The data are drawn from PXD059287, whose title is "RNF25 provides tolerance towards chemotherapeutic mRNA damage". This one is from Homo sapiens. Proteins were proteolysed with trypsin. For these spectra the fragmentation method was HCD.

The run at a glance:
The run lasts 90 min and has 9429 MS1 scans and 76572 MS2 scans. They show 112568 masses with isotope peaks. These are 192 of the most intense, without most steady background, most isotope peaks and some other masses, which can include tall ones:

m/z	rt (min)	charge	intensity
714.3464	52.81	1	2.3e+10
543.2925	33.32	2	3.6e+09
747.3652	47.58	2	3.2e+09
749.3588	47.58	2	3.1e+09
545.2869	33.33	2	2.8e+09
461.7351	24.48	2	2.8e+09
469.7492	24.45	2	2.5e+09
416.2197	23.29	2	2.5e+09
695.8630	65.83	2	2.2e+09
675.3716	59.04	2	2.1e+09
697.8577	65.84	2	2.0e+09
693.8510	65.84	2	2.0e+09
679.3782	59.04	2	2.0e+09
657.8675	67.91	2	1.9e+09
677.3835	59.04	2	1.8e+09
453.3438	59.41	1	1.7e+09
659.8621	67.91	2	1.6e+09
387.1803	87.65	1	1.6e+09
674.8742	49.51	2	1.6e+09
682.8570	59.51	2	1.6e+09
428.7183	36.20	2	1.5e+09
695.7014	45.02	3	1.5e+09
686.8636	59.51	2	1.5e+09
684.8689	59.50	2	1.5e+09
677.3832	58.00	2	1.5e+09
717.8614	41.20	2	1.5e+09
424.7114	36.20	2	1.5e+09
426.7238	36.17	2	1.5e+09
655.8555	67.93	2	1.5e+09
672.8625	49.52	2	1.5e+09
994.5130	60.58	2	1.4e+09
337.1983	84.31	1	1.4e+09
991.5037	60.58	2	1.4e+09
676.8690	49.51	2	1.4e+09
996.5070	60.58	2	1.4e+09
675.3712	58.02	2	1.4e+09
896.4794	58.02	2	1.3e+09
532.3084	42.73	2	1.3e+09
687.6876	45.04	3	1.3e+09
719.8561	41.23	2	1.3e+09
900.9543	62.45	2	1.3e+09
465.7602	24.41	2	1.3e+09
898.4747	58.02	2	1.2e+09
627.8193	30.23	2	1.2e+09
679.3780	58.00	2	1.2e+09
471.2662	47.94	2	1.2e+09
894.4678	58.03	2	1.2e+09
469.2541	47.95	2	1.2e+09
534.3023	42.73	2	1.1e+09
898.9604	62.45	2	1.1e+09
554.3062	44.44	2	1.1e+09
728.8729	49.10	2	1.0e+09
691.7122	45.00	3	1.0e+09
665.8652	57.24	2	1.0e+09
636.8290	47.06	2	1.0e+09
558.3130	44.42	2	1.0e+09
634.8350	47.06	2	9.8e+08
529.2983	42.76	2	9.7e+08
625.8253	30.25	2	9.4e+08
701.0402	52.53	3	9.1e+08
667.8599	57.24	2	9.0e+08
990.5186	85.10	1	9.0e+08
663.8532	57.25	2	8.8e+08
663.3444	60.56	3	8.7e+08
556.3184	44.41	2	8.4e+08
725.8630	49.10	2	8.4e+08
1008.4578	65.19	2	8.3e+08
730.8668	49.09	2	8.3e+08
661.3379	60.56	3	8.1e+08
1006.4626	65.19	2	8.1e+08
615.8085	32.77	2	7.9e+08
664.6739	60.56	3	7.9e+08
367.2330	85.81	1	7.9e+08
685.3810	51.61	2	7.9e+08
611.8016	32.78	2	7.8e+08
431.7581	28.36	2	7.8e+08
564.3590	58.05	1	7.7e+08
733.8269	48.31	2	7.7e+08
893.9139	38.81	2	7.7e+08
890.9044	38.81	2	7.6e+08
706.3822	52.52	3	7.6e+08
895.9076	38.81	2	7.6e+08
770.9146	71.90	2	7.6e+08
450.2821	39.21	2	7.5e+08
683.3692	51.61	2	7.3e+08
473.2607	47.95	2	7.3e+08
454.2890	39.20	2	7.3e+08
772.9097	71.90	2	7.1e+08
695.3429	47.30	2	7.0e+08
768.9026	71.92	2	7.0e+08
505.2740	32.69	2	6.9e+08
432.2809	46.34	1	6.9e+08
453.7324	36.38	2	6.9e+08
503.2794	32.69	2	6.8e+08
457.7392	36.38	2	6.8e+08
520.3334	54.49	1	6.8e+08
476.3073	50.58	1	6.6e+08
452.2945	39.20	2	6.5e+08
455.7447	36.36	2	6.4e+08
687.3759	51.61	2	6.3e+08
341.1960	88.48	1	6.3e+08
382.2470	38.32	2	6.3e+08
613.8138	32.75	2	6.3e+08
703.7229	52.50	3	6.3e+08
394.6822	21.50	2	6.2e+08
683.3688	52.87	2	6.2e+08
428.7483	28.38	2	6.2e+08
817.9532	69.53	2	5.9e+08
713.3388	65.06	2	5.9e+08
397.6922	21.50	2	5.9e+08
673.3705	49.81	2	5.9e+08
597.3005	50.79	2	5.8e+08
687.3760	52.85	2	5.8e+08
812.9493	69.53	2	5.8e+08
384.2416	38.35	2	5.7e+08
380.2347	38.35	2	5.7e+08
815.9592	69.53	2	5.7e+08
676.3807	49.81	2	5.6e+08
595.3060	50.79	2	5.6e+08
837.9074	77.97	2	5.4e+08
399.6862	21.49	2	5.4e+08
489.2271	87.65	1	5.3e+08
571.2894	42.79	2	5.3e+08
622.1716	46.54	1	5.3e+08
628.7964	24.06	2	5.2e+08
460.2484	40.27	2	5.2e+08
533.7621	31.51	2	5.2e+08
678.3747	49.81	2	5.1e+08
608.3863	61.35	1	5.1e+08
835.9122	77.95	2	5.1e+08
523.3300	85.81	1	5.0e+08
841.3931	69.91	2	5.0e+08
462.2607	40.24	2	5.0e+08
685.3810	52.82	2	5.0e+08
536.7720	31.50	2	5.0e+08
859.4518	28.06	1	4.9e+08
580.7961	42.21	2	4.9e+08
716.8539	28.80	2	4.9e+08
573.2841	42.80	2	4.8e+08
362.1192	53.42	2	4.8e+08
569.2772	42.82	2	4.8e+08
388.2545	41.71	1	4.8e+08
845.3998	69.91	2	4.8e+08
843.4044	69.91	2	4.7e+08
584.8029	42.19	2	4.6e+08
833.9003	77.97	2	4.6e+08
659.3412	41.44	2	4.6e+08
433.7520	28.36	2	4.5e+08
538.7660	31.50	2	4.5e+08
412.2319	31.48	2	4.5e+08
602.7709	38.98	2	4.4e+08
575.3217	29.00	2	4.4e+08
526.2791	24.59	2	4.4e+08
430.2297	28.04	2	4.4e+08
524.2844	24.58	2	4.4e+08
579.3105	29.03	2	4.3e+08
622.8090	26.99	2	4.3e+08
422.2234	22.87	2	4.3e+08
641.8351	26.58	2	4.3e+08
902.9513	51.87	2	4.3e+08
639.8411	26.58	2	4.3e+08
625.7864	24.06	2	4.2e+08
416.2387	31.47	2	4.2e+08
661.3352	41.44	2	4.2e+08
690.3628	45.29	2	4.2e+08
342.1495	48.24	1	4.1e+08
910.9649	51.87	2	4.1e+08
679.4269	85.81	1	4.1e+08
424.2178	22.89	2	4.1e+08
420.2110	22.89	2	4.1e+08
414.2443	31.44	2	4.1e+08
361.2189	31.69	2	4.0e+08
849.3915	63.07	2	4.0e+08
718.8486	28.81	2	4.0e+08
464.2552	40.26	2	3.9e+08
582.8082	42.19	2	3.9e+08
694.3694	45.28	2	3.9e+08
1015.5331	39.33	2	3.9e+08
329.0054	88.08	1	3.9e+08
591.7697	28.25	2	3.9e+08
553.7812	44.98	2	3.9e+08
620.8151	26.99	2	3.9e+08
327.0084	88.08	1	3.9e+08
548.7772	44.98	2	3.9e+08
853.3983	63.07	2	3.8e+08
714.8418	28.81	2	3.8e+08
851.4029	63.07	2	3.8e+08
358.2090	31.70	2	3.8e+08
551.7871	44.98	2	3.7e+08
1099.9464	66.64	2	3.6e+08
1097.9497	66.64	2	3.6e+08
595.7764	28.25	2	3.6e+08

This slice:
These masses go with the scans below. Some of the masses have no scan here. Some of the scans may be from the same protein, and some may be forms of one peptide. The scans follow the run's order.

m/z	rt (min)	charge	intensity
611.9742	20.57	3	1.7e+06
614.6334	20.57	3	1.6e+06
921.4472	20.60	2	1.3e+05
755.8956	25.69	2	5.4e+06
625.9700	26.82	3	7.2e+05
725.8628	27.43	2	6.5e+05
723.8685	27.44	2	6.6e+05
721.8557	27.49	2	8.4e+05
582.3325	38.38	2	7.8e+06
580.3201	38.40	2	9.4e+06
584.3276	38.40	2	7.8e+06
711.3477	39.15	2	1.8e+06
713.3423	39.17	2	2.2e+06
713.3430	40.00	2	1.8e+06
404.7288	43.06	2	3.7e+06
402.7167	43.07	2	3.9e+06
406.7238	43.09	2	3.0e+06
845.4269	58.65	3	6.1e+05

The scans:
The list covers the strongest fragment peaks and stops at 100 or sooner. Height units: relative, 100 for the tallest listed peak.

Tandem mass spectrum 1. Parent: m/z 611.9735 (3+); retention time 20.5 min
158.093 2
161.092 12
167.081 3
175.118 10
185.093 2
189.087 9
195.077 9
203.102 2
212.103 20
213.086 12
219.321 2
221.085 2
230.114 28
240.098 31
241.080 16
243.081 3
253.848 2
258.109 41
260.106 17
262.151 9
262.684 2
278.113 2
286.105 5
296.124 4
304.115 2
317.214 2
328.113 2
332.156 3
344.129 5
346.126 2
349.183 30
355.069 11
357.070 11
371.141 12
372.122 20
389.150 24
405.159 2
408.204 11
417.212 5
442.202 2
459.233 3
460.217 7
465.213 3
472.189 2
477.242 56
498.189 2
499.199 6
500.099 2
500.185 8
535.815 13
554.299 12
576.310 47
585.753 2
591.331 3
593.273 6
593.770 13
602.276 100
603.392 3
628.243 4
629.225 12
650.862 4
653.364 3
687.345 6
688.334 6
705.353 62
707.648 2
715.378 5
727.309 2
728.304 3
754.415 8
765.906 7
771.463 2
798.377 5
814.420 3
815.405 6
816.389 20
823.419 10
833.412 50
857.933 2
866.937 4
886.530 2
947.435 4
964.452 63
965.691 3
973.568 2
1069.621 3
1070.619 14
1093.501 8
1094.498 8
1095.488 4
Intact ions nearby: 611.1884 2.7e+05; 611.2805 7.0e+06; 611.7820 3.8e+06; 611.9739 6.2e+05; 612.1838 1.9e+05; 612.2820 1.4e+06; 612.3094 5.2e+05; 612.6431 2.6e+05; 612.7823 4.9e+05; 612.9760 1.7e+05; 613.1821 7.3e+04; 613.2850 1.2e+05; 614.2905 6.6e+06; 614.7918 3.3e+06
Interpreted peaks: y5 (554.299); y6 (653.364); y7 (754.415); y8 (886.530); y9 (973.568); y10 (1070.619); y10^2 (535.815); y12^2 (650.862); y13^2 (715.378); y14^2 (765.906); y15^2 (823.419); y16^2 (866.937); b2 (189.087); b3 (304.115); b4 (405.159); y11-18^2 (591.331); y15-18^2 (814.420); y16-18^2 (857.933); b3-18 (286.105); a2 (161.092)
Peptide call: TSDTETEPSK(+4.03)TVSTANR(+6.02) (90%)
Source protein: Proliferation marker protein Ki-67 (MKI67, P46013)

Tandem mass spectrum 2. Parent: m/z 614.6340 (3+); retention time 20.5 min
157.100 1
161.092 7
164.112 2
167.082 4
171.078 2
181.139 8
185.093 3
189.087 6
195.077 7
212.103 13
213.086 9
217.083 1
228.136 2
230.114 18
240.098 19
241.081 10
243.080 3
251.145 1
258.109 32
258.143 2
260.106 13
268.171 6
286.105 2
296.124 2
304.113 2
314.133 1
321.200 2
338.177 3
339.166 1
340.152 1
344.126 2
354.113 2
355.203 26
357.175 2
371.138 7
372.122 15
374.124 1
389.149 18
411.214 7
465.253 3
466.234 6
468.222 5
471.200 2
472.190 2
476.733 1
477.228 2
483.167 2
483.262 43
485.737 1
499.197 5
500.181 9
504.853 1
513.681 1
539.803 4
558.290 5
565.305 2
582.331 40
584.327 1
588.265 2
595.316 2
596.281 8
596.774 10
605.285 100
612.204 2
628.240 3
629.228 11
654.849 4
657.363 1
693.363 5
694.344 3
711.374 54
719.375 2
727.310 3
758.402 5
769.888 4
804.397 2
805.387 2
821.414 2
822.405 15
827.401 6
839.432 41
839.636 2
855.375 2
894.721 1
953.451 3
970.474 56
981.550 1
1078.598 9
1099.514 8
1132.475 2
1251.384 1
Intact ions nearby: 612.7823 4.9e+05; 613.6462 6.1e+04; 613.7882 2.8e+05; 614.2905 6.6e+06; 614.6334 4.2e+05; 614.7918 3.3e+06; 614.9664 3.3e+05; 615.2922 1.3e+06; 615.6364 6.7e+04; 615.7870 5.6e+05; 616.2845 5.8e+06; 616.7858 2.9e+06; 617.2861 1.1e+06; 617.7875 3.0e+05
Relative to scan 1, the neutral mass is about 7.98 Da heavier. Recurring here: scan 1's b2 and b3. Shifted by that mass, divided by the ion's charge: that scan's y9 to 981.550, y10 to 1078.598, y10^2 to 539.803, y12^2 to 654.849, y13^2 to 719.375.
Interpreted peaks: y5 (558.290); y6 (657.363); y7 (758.402); y9 (981.550); y10 (1078.598); y10^2 (539.803); y12^2 (654.849); y13^2 (719.375); y14^2 (769.888); y15^2 (827.401); b2 (189.087); b3 (304.113); y11-18^2 (595.316); b2-18 (171.078); b3-18 (286.105); a2 (161.092)
Peptide call: TSDTETEPSK(+8.01)TVSTANR(+10.01) (90%)
Source protein: Proliferation marker protein Ki-67 (MKI67, P46013)

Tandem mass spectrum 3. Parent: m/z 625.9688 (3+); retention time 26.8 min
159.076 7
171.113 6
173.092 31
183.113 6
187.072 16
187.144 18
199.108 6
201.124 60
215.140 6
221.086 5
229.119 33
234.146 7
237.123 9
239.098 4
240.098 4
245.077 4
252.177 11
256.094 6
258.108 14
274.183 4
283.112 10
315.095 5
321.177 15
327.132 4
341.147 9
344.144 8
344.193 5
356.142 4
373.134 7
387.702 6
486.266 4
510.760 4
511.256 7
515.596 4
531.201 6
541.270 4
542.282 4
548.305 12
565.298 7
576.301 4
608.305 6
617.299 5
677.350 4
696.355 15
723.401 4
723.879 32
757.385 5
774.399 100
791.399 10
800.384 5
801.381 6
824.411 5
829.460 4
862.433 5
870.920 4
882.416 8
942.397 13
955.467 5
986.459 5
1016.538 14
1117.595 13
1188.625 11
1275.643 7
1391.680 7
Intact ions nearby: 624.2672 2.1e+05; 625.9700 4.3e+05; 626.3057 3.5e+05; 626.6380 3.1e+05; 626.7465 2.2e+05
Interpreted peaks: y2 (234.146); y3 (321.177); y5 (548.305); y6 (677.350); y7 (774.399); y7^2 (387.702); y8 (1016.538); y9 (1117.595); y10 (1188.625); y11 (1275.643); b2 (229.119); b3 (344.144); y7-17 (757.385); a2 (201.124); SA internal (159.076); AT internal (173.092); DA internal (187.072); ED internal (245.077); DAA internal (258.108); PEN internal (341.147); TK(+114.04) internal (344.193); DAAD internal (373.134)
Peptide call: VEDAADSATK(+114.04)PENLSSK (99%)
Source protein: Proliferation marker protein Ki-67 (MKI67, P46013)

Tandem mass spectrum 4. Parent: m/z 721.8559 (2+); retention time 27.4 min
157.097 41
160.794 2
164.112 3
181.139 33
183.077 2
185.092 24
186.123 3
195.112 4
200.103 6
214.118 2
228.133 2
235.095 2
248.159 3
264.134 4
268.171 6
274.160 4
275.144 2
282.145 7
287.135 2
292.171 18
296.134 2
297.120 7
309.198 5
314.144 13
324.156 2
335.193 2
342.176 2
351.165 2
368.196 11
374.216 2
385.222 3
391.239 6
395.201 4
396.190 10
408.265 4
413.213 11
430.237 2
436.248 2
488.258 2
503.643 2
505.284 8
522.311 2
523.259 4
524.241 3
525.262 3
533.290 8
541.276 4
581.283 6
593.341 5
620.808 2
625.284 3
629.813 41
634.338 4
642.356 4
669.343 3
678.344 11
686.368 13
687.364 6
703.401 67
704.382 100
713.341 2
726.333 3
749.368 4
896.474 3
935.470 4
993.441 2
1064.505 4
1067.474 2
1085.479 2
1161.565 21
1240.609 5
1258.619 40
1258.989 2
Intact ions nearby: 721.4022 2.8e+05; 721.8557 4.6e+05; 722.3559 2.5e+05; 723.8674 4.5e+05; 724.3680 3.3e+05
Interpreted peaks: y2 (248.159); y3 (335.193); y5 (533.290); y6 (634.338); y7 (749.368); y9 (935.470); y10 (1064.505); y11 (1161.565); y11^2 (581.283); y12 (1258.619); y12^2 (629.813); y13^2 (678.344); b2 (185.092); b3 (282.145); y10-17^2 (524.241); y12-18 (1240.609); y12-18^2 (620.808); b3-18 (264.134); a2 (157.097); p-17^2 (713.341); PPE internal (324.156); PPESVD internal (625.284)
Peptide call: SPPPESVDTPTSTK (99%)
Source protein: Proliferation marker protein Ki-67 (MKI67, P46013)

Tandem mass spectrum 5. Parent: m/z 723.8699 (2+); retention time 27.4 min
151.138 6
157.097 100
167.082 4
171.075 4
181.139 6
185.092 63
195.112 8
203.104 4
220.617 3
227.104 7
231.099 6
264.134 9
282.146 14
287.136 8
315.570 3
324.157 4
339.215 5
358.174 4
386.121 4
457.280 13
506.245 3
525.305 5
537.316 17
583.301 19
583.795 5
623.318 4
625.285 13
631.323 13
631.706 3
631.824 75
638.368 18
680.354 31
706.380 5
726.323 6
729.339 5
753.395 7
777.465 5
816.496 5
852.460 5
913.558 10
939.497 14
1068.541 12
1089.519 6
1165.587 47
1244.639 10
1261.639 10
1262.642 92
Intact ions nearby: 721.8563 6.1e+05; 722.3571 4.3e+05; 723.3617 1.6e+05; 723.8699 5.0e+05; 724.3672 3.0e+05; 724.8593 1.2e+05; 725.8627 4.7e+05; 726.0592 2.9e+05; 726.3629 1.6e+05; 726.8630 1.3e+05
Against scan 4, the neutral mass is about 4.03 Da heavier. The peaks in common include that scan's b2 and b3. Shifted by that mass: scan 4's y3 to 339.215, y5 to 537.316, y6 to 638.368, y7 to 753.395, y9 to 939.497.
Interpreted peaks: y1 (151.138); y3 (339.215); y5 (537.316); y6 (638.368); y7 (753.395); y8 (852.460); y9 (939.497); y10 (1068.541); y11 (1165.587); y11^2 (583.301); y12 (1262.642); y12^2 (631.824); y13^2 (680.354); b2 (185.092); b3 (282.146); y12-18 (1244.639); y12-17^2 (623.318); b2-18 (167.082); b3-18 (264.134); a2 (157.097); PP internal (195.112); PE internal (227.104); PPE internal (324.157); PPESVD internal (625.285)
Peptide call: SPPPESVDTPTSTK(+4.03) (99%)
Source protein: Proliferation marker protein Ki-67 (MKI67, P46013)

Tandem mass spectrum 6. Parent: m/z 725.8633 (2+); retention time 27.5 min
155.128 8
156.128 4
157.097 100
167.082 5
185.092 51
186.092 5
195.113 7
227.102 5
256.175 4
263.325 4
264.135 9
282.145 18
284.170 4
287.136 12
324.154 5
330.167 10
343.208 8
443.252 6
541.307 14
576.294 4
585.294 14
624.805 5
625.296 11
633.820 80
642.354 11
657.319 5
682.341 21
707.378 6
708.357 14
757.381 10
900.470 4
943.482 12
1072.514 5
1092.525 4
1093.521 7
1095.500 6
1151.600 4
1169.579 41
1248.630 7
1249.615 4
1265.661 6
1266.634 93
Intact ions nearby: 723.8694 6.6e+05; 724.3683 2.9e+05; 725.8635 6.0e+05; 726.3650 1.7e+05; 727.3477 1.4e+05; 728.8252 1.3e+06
Compared with scan 4, this peptide measures about 8.01 Da heavier. The peaks in common include scan 4's b2 and b3. Shifted by that mass: scan 4's y2 to 256.175, y3 to 343.208, y5 to 541.307, y6 to 642.354, y7 to 757.381.
Interpreted peaks: y1 (155.128); y2 (256.175); y3 (343.208); y5 (541.307); y6 (642.354); y7 (757.381); y9 (943.482); y11 (1169.579); y11^2 (585.294); y12 (1266.634); y12^2 (633.820); y13^2 (682.341); b2 (185.092); b3 (282.145); y11-18^2 (576.294); y12-18 (1248.630); y12-17 (1249.615); b2-18 (167.082); b3-18 (264.135); a2 (157.097); PP internal (195.113); PE internal (227.102); PPE internal (324.154)
Peptide call: SPPPESVDTPTSTK(+8.01) (99%)
Source protein: Proliferation marker protein Ki-67 (MKI67, P46013)

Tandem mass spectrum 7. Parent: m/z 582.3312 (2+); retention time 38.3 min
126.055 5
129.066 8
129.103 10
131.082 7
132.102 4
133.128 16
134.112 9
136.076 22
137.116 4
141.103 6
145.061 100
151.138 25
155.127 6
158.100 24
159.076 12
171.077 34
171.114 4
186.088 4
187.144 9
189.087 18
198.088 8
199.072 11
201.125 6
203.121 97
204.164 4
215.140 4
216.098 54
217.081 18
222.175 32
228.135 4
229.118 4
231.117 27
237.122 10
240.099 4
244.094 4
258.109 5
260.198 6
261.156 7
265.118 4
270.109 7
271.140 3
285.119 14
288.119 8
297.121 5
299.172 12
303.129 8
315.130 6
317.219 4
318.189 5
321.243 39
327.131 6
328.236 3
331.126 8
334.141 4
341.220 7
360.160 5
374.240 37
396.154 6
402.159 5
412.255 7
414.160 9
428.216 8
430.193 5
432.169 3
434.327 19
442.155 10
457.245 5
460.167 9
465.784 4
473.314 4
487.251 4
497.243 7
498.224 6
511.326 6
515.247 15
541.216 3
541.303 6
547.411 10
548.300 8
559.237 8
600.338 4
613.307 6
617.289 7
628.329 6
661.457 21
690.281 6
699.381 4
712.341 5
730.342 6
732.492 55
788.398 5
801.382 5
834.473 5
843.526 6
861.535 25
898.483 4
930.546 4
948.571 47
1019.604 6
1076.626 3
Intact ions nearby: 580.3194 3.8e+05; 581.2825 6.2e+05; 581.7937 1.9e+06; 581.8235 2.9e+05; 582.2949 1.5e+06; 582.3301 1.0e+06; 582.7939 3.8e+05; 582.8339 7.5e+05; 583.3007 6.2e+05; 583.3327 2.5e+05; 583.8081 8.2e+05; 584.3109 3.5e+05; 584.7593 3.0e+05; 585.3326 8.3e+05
Interpreted peaks: y1 (151.138); y2 (222.175); y3 (321.243); y4 (434.327); y5 (547.411); y6 (661.457); y7 (732.492); y8 (861.535); y9 (948.571); y10 (1019.604); y11 (1076.626); b2 (145.061); b3 (216.098); b4 (303.129); b5 (432.169); b8 (730.342); y1-18 (133.128); y1-17 (134.112); y2-18 (204.164); y8-18 (843.526); y9-18^2 (465.784); b3-18 (198.088); b4-18 (285.119); b5-18 (414.160); GA internal (129.066); AS-28 internal (131.082); AS internal (159.076); VA internal (171.114); AN internal (186.088); SE-28 internal (189.087); SE-18 internal (199.072); SE internal (217.081); NL internal (228.135); ASE-18 internal (270.109); ASE internal (288.119); EAN-18 internal (297.121); ANL internal (299.172); EAN internal (315.130); NLI internal (341.220); SEAN internal (402.159); ANLI internal (412.255); EANL internal (428.216)
Peptide call: SGASEANLIVAK(+4.03) (99%)
Source protein: Proliferation marker protein Ki-67 (MKI67, P46013)

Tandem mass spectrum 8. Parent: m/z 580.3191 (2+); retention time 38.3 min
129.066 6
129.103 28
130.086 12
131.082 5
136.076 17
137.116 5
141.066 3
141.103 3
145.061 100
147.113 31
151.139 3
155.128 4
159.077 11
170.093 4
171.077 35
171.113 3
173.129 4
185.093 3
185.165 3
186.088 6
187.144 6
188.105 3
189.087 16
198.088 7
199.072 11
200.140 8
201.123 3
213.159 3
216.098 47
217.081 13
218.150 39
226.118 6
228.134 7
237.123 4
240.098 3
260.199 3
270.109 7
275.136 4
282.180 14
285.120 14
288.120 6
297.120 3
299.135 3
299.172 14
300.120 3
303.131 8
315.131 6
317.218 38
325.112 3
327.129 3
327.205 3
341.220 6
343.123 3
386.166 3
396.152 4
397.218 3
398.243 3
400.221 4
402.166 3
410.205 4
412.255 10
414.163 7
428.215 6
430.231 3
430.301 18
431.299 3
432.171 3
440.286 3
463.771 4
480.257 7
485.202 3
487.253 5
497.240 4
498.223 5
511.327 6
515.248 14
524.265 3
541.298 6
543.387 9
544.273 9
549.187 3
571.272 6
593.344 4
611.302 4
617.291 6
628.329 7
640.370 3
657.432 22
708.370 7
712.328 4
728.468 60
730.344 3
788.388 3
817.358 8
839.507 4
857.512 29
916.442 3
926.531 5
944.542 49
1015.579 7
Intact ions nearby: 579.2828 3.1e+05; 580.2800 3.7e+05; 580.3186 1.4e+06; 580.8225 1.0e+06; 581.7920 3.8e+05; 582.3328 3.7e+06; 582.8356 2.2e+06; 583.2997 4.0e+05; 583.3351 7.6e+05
Against scan 7, this peptide measures about 4.02 Da lighter. The peaks in common include scan 7's b2, b3, b4, b5 and b8. Shifted by that mass: scan 7's y1 to 147.113, y2 to 218.150, y3 to 317.218, y4 to 430.301, y5 to 543.387.
Interpreted peaks: y1 (147.113); y2 (218.150); y3 (317.218); y4 (430.301); y5 (543.387); y6 (657.432); y7 (728.468); y8 (857.512); y9 (944.542); y10 (1015.579); b2 (145.061); b3 (216.098); b4 (303.131); b5 (432.171); b8 (730.344); y1-18 (129.103); y1-17 (130.086); y2-18 (200.140); y2-17 (201.123); y8-18 (839.507); y9-18 (926.531); y9-18^2 (463.771); b3-18 (198.088); b4-18 (285.120); b5-18 (414.163); b6-18 (485.202); b8-18 (712.328); a3 (188.105); a4 (275.136); GA internal (129.066); AS-28 internal (131.082); AS-18 internal (141.066); AS internal (159.077); VA internal (171.113); IV-28 internal (185.165); AN internal (186.088); SE-28 internal (189.087); SE-18 internal (199.072); IV internal (213.159); SE internal (217.081); NL internal (228.134); ASE-18 internal (270.109); ASE internal (288.120); EAN-18 internal (297.120); ANL internal (299.172); EAN internal (315.131); NLI internal (341.220); SEAN internal (402.166); ANLI internal (412.255); EANL internal (428.215); NLIV internal (440.286)
Peptide call: SGASEANLIVAK (99%)
Source protein: Proliferation marker protein Ki-67 (MKI67, P46013)

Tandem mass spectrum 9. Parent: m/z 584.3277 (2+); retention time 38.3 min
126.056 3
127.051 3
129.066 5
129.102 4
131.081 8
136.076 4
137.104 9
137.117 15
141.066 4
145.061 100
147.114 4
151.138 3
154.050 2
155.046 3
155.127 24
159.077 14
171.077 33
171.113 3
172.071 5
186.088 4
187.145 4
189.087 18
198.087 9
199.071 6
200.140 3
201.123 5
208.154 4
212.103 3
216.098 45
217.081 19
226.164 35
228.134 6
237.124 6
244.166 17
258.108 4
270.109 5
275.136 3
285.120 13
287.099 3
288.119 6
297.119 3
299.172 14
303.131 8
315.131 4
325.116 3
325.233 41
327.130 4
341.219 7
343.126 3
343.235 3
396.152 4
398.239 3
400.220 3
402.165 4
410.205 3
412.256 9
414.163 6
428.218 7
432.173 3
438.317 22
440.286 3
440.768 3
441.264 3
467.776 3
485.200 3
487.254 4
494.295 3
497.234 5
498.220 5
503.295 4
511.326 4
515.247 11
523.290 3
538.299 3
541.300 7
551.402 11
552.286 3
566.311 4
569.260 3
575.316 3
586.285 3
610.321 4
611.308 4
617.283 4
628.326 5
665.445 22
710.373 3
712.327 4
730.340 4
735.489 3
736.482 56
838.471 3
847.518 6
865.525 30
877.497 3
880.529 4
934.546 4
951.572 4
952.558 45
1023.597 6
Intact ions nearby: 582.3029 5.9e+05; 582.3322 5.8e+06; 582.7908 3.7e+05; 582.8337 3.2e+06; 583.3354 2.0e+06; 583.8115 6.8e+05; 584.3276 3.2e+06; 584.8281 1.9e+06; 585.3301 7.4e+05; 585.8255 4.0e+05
Against scan 8, this peptide measures about 8.02 Da heavier. The peaks in common include that scan's b2, b3, b4, b5 and b8. Moved by the same mass: scan 8's y1 to 155.127, y2 to 226.164, y3 to 325.233, y4 to 438.317, y5 to 551.402.
Interpreted peaks: y1 (155.127); y2 (226.164); y3 (325.233); y4 (438.317); y5 (551.402); y6 (665.445); y7 (736.482); y8 (865.525); y9 (952.558); y10 (1023.597); b2 (145.061); b3 (216.098); b4 (303.131); b5 (432.173); b8 (730.340); y1-18 (137.117); y2-18 (208.154); y8-18 (847.518); y9-18 (934.546); y9-18^2 (467.776); y10-18^2 (503.295); b2-18 (127.051); b3-18 (198.087); b4-18 (285.120); b5-18 (414.163); b6-18 (485.200); b8-18 (712.327); a4 (275.136); GA internal (129.066); AS-28 internal (131.081); AS-18 internal (141.066); AS internal (159.077); VA internal (171.113); AN internal (186.088); SE-28 internal (189.087); SE-18 internal (199.071); NL-28 internal (200.140); SE internal (217.081); NL internal (228.134); ASE-18 internal (270.109); ASE internal (288.119); EAN-18 internal (297.119); ANL internal (299.172); EAN internal (315.131); NLI internal (341.219); SEAN internal (402.165); ANLI internal (412.256); EANL internal (428.218); NLIV internal (440.286)
Peptide call: SGASEANLIVAK(+8.01) (99%)
Source protein: Proliferation marker protein Ki-67 (MKI67, P46013)

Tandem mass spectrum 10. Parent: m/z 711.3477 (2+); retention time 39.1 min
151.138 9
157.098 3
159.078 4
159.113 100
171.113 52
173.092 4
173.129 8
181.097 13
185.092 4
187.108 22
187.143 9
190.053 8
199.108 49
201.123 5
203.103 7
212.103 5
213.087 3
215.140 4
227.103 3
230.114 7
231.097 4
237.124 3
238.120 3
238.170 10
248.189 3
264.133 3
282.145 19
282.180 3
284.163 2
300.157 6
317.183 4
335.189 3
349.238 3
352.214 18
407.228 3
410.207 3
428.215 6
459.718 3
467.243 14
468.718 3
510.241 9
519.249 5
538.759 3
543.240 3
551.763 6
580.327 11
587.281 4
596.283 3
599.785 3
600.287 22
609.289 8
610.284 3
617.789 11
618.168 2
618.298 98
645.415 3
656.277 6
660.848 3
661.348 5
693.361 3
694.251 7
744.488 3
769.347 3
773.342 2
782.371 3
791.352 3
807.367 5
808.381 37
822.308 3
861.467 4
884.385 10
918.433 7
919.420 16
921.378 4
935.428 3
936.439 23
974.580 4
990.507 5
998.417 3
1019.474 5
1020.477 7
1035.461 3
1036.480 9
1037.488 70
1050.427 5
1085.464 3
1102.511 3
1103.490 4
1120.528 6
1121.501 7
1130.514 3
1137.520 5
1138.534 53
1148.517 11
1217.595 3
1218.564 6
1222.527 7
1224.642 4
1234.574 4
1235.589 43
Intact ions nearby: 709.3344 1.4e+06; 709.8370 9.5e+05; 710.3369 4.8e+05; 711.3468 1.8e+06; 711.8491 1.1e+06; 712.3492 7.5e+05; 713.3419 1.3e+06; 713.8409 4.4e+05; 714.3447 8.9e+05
Interpreted peaks: y1 (151.138); y2 (238.170); y3 (352.214); y4 (467.243); y5 (580.327); y6 (808.381); y7 (936.439); y8 (1037.488); y8^2 (519.249); y9 (1138.534); y10 (1235.589); y10^2 (618.298); b2 (187.108); b3 (284.163); y3-17 (335.189); y6-17 (791.352); y7-18 (918.433); y7-17 (919.420); y7-18^2 (459.718); y8-18 (1019.474); y8-18^2 (510.241); y9-18 (1120.528); y9-17 (1121.501); y10-17 (1218.564); y10-18^2 (609.289); a2 (159.113); PT-28 internal (171.113); PT-18 internal (181.097); TT-18 internal (185.092); PT internal (199.108); TT internal (203.103); TQ-18 internal (212.103); TQ internal (230.114); PTT-18 internal (282.145); PTT internal (300.157); PTTQ internal (428.215)
Peptide call: SVPTTQC[+125.0477]LDNSK[+4.0251] (90%)
Source protein: Proliferation marker protein Ki-67 (MKI67, P46013)

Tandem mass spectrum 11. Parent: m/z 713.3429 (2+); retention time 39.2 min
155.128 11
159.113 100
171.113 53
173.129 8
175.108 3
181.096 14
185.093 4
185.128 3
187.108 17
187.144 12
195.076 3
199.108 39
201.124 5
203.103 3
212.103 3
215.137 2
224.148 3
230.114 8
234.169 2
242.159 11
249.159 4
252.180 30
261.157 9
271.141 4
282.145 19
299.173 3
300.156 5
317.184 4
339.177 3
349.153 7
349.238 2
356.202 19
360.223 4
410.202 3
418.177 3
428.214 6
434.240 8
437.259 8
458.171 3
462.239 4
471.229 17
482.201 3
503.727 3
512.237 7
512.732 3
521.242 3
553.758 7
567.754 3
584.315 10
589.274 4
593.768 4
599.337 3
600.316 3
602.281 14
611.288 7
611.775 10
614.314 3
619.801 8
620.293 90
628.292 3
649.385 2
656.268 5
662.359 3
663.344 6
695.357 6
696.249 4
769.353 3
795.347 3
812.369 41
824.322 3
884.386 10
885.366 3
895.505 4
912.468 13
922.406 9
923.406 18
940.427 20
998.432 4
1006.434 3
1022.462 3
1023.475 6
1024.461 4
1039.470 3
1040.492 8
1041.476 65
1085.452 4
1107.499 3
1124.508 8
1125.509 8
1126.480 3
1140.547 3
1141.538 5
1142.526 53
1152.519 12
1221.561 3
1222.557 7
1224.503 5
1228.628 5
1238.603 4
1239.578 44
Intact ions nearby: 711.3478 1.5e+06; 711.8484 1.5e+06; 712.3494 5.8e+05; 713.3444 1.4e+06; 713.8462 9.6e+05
Relative to scan 10, this peptide measures about 3.99 Da heavier. Recurring here: that scan's b2. Moved by the same mass: that scan's y1 to 155.128, y2 to 242.159, y3 to 356.202, y4 to 471.229, y5 to 584.315.
Interpreted peaks: y1 (155.128); y2 (242.159); y3 (356.202); y4 (471.229); y5 (584.315); y6 (812.369); y7 (940.427); y8 (1041.476); y8^2 (521.242); y9 (1142.526); y10 (1239.578); y10^2 (620.293); b2 (187.108); b6 (614.314); y2-18 (224.148); y3-17 (339.177); y6-17 (795.347); y7-17 (923.406); y8-18 (1023.475); y8-18^2 (512.237); y8-17^2 (512.732); y9-18 (1124.508); y10-18 (1221.561); y10-17 (1222.557); y10-18^2 (611.288); y10-17^2 (611.775); a2 (159.113); PT-28 internal (171.113); TT-28 internal (175.108); PT-18 internal (181.096); TT-18 internal (185.093); PT internal (199.108); TT internal (203.103); TQ-18 internal (212.103); TQ internal (230.114); PTT-18 internal (282.145); PTT internal (300.156); PTTQ internal (428.214); TQC[+125.0477] internal (458.171); PTTQC[+125.0477] internal (656.268); PTTQC[+125.0477]L internal (769.353); y9-18 iso1 (1125.509)
Peptide call: SVPTTQC[+125.0477]LDNSK[+8.0142] (90%)
Source protein: Proliferation marker protein Ki-67 (MKI67, P46013)

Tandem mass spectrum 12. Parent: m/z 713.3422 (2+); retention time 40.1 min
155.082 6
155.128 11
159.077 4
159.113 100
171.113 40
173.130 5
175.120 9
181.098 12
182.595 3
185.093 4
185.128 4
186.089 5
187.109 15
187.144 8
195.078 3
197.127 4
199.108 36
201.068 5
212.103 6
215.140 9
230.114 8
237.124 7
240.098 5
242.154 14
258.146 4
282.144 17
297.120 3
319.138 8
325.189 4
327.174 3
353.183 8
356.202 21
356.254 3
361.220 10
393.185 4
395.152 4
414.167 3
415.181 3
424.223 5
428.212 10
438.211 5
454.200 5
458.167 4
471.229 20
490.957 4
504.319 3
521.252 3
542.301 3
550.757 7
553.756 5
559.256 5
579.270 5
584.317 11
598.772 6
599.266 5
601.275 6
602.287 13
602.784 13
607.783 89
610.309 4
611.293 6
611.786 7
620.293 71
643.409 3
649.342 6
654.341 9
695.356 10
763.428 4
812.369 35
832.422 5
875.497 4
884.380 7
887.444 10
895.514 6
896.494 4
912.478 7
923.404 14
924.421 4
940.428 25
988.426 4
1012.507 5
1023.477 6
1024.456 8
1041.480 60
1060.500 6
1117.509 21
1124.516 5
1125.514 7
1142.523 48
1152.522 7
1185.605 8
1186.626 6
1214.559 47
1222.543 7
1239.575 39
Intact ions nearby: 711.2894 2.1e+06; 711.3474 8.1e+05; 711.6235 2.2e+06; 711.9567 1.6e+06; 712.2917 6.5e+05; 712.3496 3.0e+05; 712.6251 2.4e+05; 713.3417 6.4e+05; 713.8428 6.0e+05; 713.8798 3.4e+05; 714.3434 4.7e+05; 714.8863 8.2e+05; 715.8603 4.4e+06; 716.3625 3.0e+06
Same precursor as scan 11. Recurring here: scan 11's y4, y5, y6, y7, y8, y9, y10 and y10^2.
Interpreted peaks: y1 (155.128); y3 (356.202); y4 (471.229); y5 (584.317); y6 (812.369); y7 (940.428); y8 (1041.480); y9 (1142.523); y10 (1239.575); y10^2 (620.293); b2 (187.109); y4-17 (454.200); y7-17 (923.404); y8-18 (1023.477); y8-17 (1024.456); y9-18 (1124.516); y9-17 (1125.514); y10-17 (1222.543); y10-18^2 (611.293); y10-17^2 (611.786); a2 (159.113); PT-28 internal (171.113); PT-18 internal (181.098); VP internal (197.127); PT internal (199.108); TQ-18 internal (212.103); TQ internal (230.114); PTTQ internal (428.212)
Peptide call: SVPTTQC[+125.0477]LDNSK[+8.0142] (90%)
Source protein: Proliferation marker protein Ki-67 (MKI67, P46013)

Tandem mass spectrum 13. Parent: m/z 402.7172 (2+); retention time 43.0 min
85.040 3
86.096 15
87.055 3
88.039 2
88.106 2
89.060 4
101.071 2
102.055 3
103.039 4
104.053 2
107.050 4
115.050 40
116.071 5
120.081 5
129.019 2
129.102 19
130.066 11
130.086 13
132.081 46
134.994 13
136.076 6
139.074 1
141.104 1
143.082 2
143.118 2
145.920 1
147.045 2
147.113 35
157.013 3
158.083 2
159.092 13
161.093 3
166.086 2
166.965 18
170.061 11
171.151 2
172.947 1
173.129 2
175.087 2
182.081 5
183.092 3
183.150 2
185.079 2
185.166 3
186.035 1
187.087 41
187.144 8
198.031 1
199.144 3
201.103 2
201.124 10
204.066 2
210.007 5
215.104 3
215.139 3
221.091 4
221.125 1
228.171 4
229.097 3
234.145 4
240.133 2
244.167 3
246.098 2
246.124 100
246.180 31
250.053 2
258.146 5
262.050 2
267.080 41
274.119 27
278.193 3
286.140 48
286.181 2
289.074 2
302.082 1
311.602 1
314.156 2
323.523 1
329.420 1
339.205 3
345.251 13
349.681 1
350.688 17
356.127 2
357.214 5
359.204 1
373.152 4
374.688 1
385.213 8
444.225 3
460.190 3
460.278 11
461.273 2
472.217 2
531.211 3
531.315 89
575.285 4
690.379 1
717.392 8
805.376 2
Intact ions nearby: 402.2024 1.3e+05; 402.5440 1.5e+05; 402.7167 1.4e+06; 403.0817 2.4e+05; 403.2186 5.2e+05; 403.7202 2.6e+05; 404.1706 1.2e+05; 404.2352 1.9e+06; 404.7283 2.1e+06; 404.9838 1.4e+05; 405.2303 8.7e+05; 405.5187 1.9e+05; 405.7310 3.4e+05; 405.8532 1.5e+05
Interpreted peaks: y1 (147.113); y2 (246.180); y3 (345.251); y4 (460.278); y5 (531.315); y6 (717.392); y6^2 (359.204); b2 (274.119); b4 (460.190); y1-18 (129.102); y1-17 (130.086); y2-18 (228.171); y6-17^2 (350.688); a2 (246.124); VV-28 internal (171.151); VV internal (199.144); DV internal (215.104); ADV internal (286.140); WAD internal (373.152); WADV internal (472.217); D immonium (88.039); W immonium (159.092)
Peptide call: SWADVVK (99%)
Source protein: Proliferation marker protein Ki-67 (MKI67, P46013)

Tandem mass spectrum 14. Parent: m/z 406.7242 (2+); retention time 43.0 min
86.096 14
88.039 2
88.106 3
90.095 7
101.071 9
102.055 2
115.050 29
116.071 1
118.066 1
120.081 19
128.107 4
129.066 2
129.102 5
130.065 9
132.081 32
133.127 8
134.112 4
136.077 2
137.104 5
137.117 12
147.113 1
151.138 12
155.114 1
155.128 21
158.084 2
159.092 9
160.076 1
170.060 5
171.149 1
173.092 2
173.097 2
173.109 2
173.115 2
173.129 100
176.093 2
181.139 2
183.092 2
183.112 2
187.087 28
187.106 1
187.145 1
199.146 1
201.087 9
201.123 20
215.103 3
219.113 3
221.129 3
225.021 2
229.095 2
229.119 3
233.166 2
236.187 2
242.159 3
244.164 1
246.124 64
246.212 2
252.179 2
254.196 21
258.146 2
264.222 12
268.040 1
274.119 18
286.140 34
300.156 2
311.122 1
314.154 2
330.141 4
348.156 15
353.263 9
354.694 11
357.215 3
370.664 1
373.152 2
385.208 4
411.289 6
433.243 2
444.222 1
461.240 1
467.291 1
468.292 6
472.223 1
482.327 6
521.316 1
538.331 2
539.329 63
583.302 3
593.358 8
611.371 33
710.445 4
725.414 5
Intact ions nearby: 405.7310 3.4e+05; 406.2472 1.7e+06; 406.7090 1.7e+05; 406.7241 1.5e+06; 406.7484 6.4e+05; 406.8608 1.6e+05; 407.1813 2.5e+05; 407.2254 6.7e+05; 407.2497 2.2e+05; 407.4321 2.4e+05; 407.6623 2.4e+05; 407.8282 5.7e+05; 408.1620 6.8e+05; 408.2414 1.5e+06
Relative to scan 13, the neutral mass is about 8.01 Da heavier. Recurring here: scan 13's b2. Moved by the same mass: scan 13's y1 to 155.128, y2 to 254.196, y3 to 353.263, y4 to 468.292, y5 to 539.329.
Interpreted peaks: y1 (155.128); y2 (254.196); y3 (353.263); y4 (468.292); y5 (539.329); y6 (725.414); b2 (274.119); y1-18 (137.117); y2-18 (236.187); y5-18 (521.316); y6-17^2 (354.694); a2 (246.124); ADV internal (286.140); WAD internal (373.152); ADVV internal (385.208); WADV internal (472.223); D immonium (88.039); W immonium (159.092)
Peptide call: SWADVVK(+8.01) (99%)
Source protein: Proliferation marker protein Ki-67 (MKI67, P46013)

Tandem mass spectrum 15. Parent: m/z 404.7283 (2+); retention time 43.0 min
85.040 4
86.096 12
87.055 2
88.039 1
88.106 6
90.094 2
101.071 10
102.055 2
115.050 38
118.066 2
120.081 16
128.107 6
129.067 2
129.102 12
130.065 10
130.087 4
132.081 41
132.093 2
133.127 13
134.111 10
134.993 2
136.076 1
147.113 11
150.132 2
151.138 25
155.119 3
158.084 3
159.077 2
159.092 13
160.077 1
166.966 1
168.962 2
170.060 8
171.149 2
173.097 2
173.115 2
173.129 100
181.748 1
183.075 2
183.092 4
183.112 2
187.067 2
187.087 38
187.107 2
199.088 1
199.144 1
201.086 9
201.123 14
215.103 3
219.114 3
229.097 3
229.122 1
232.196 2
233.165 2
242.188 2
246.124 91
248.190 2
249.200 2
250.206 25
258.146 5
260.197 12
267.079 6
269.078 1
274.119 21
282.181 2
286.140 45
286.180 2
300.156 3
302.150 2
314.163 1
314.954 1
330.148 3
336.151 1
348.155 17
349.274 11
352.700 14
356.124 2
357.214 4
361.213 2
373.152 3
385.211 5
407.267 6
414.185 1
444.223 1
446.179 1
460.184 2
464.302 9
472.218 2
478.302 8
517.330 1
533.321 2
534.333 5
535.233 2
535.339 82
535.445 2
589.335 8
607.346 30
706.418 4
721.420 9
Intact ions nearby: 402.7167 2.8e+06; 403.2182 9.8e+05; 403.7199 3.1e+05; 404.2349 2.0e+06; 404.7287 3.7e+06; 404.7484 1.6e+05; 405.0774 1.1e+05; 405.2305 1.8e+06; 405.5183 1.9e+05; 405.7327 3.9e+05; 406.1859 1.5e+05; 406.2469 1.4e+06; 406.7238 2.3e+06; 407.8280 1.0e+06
Against scan 13, this peptide measures about 4.02 Da heavier. Recurring here: that scan's b2 and b4. Shifted by that mass: scan 13's y1 to 151.138, y2 to 250.206, y3 to 349.274, y4 to 464.302, y5 to 535.339.
Interpreted peaks: y1 (151.138); y2 (250.206); y3 (349.274); y4 (464.302); y5 (535.339); y6 (721.420); y6^2 (361.213); b2 (274.119); b4 (460.184); y1-18 (133.127); y1-17 (134.111); y2-18 (232.196); y5-18 (517.330); y6-17^2 (352.700); a2 (246.124); ADV internal (286.140); WAD internal (373.152); ADVV internal (385.211); WADV internal (472.218); D immonium (88.039); W immonium (159.092)
Peptide call: SWADVVK(+4.03) (99%)
Source protein: Proliferation marker protein Ki-67 (MKI67, P46013)

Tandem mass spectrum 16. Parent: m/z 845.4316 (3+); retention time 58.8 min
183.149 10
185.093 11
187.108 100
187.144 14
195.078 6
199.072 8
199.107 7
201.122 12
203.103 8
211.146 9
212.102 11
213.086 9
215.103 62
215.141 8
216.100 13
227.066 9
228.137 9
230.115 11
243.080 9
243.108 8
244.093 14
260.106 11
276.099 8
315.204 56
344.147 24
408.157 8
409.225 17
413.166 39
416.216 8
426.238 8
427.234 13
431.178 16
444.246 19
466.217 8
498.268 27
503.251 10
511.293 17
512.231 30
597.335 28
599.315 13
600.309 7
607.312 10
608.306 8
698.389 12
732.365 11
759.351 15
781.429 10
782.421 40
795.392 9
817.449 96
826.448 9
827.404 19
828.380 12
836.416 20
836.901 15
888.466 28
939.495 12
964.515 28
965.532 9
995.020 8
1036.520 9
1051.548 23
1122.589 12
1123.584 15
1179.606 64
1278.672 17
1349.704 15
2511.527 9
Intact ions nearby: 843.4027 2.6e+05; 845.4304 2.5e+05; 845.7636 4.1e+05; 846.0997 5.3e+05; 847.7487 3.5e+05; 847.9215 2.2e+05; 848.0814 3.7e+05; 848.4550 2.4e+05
Interpreted peaks: y3 (315.204); y4 (444.246); y5 (607.312); y7 (817.449); y7^2 (409.225); y8 (964.515); y9 (1051.548); y10 (1122.589); y11 (1179.606); y12 (1278.672); y13 (1349.704); y16^2 (888.466); b2 (215.103); b3 (344.147); b4 (431.178); b7 (759.351); y2-17 (201.122); y4-18 (426.238); b4-18 (413.166); b5-18 (512.231); a2 (187.108); PL-28 internal (183.149); PS internal (185.093); TP internal (199.107); PL internal (211.146); QT-18 internal (212.102); GAS internal (216.100); VQ internal (228.137); QT internal (230.115); SVQT internal (416.216); PSK(+114.04)A internal (498.268); PLYE internal (503.251); PSK(+114.04)AV internal (597.335); y10 iso1 (1123.584)
Peptide call: DVESVQTPSK(+114.04)AVGASFPLYEPAK (99%)
Source protein: Proliferation marker protein Ki-67 (MKI67, P46013)

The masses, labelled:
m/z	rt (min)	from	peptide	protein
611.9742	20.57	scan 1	TSDTETEPSK(+4.03)TVSTANR(+6.02)	MKI67
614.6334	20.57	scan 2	TSDTETEPSK(+8.01)TVSTANR(+10.01)	MKI67
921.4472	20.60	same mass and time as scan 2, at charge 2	TSDTETEPSK(+8.01)TVSTANR(+10.01)	MKI67
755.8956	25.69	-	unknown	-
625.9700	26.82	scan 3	VEDAADSATK(+114.04)PENLSSK	MKI67
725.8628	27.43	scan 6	SPPPESVDTPTSTK(+8.01)	MKI67
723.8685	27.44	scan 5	SPPPESVDTPTSTK(+4.03)	MKI67
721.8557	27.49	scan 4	SPPPESVDTPTSTK	MKI67
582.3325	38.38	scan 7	SGASEANLIVAK(+4.03)	MKI67
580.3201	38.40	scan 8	SGASEANLIVAK	MKI67
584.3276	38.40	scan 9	SGASEANLIVAK(+8.01)	MKI67
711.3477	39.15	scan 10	SVPTTQC[+125.0477]LDNSK[+4.0251]	MKI67
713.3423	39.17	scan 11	SVPTTQC[+125.0477]LDNSK[+8.0142]	MKI67
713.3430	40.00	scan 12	SVPTTQC[+125.0477]LDNSK[+8.0142]	MKI67
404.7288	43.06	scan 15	SWADVVK(+4.03)	MKI67
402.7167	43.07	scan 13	SWADVVK	MKI67
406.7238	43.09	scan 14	SWADVVK(+8.01)	MKI67
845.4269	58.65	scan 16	DVESVQTPSK(+114.04)AVGASFPLYEPAK	MKI67

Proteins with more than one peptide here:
- Scans 1, 2, 3, 4, 5, 6, 7, 8, 9, 10, 11, 12, 13, 14, 15 and 16: 7 peptides of Proliferation marker protein Ki-67 (MKI67, P46013). These scans cover residues 220-231, 322-344, 405-421, 648-666, 858-874 and 1131-1144 of its 3256 residues.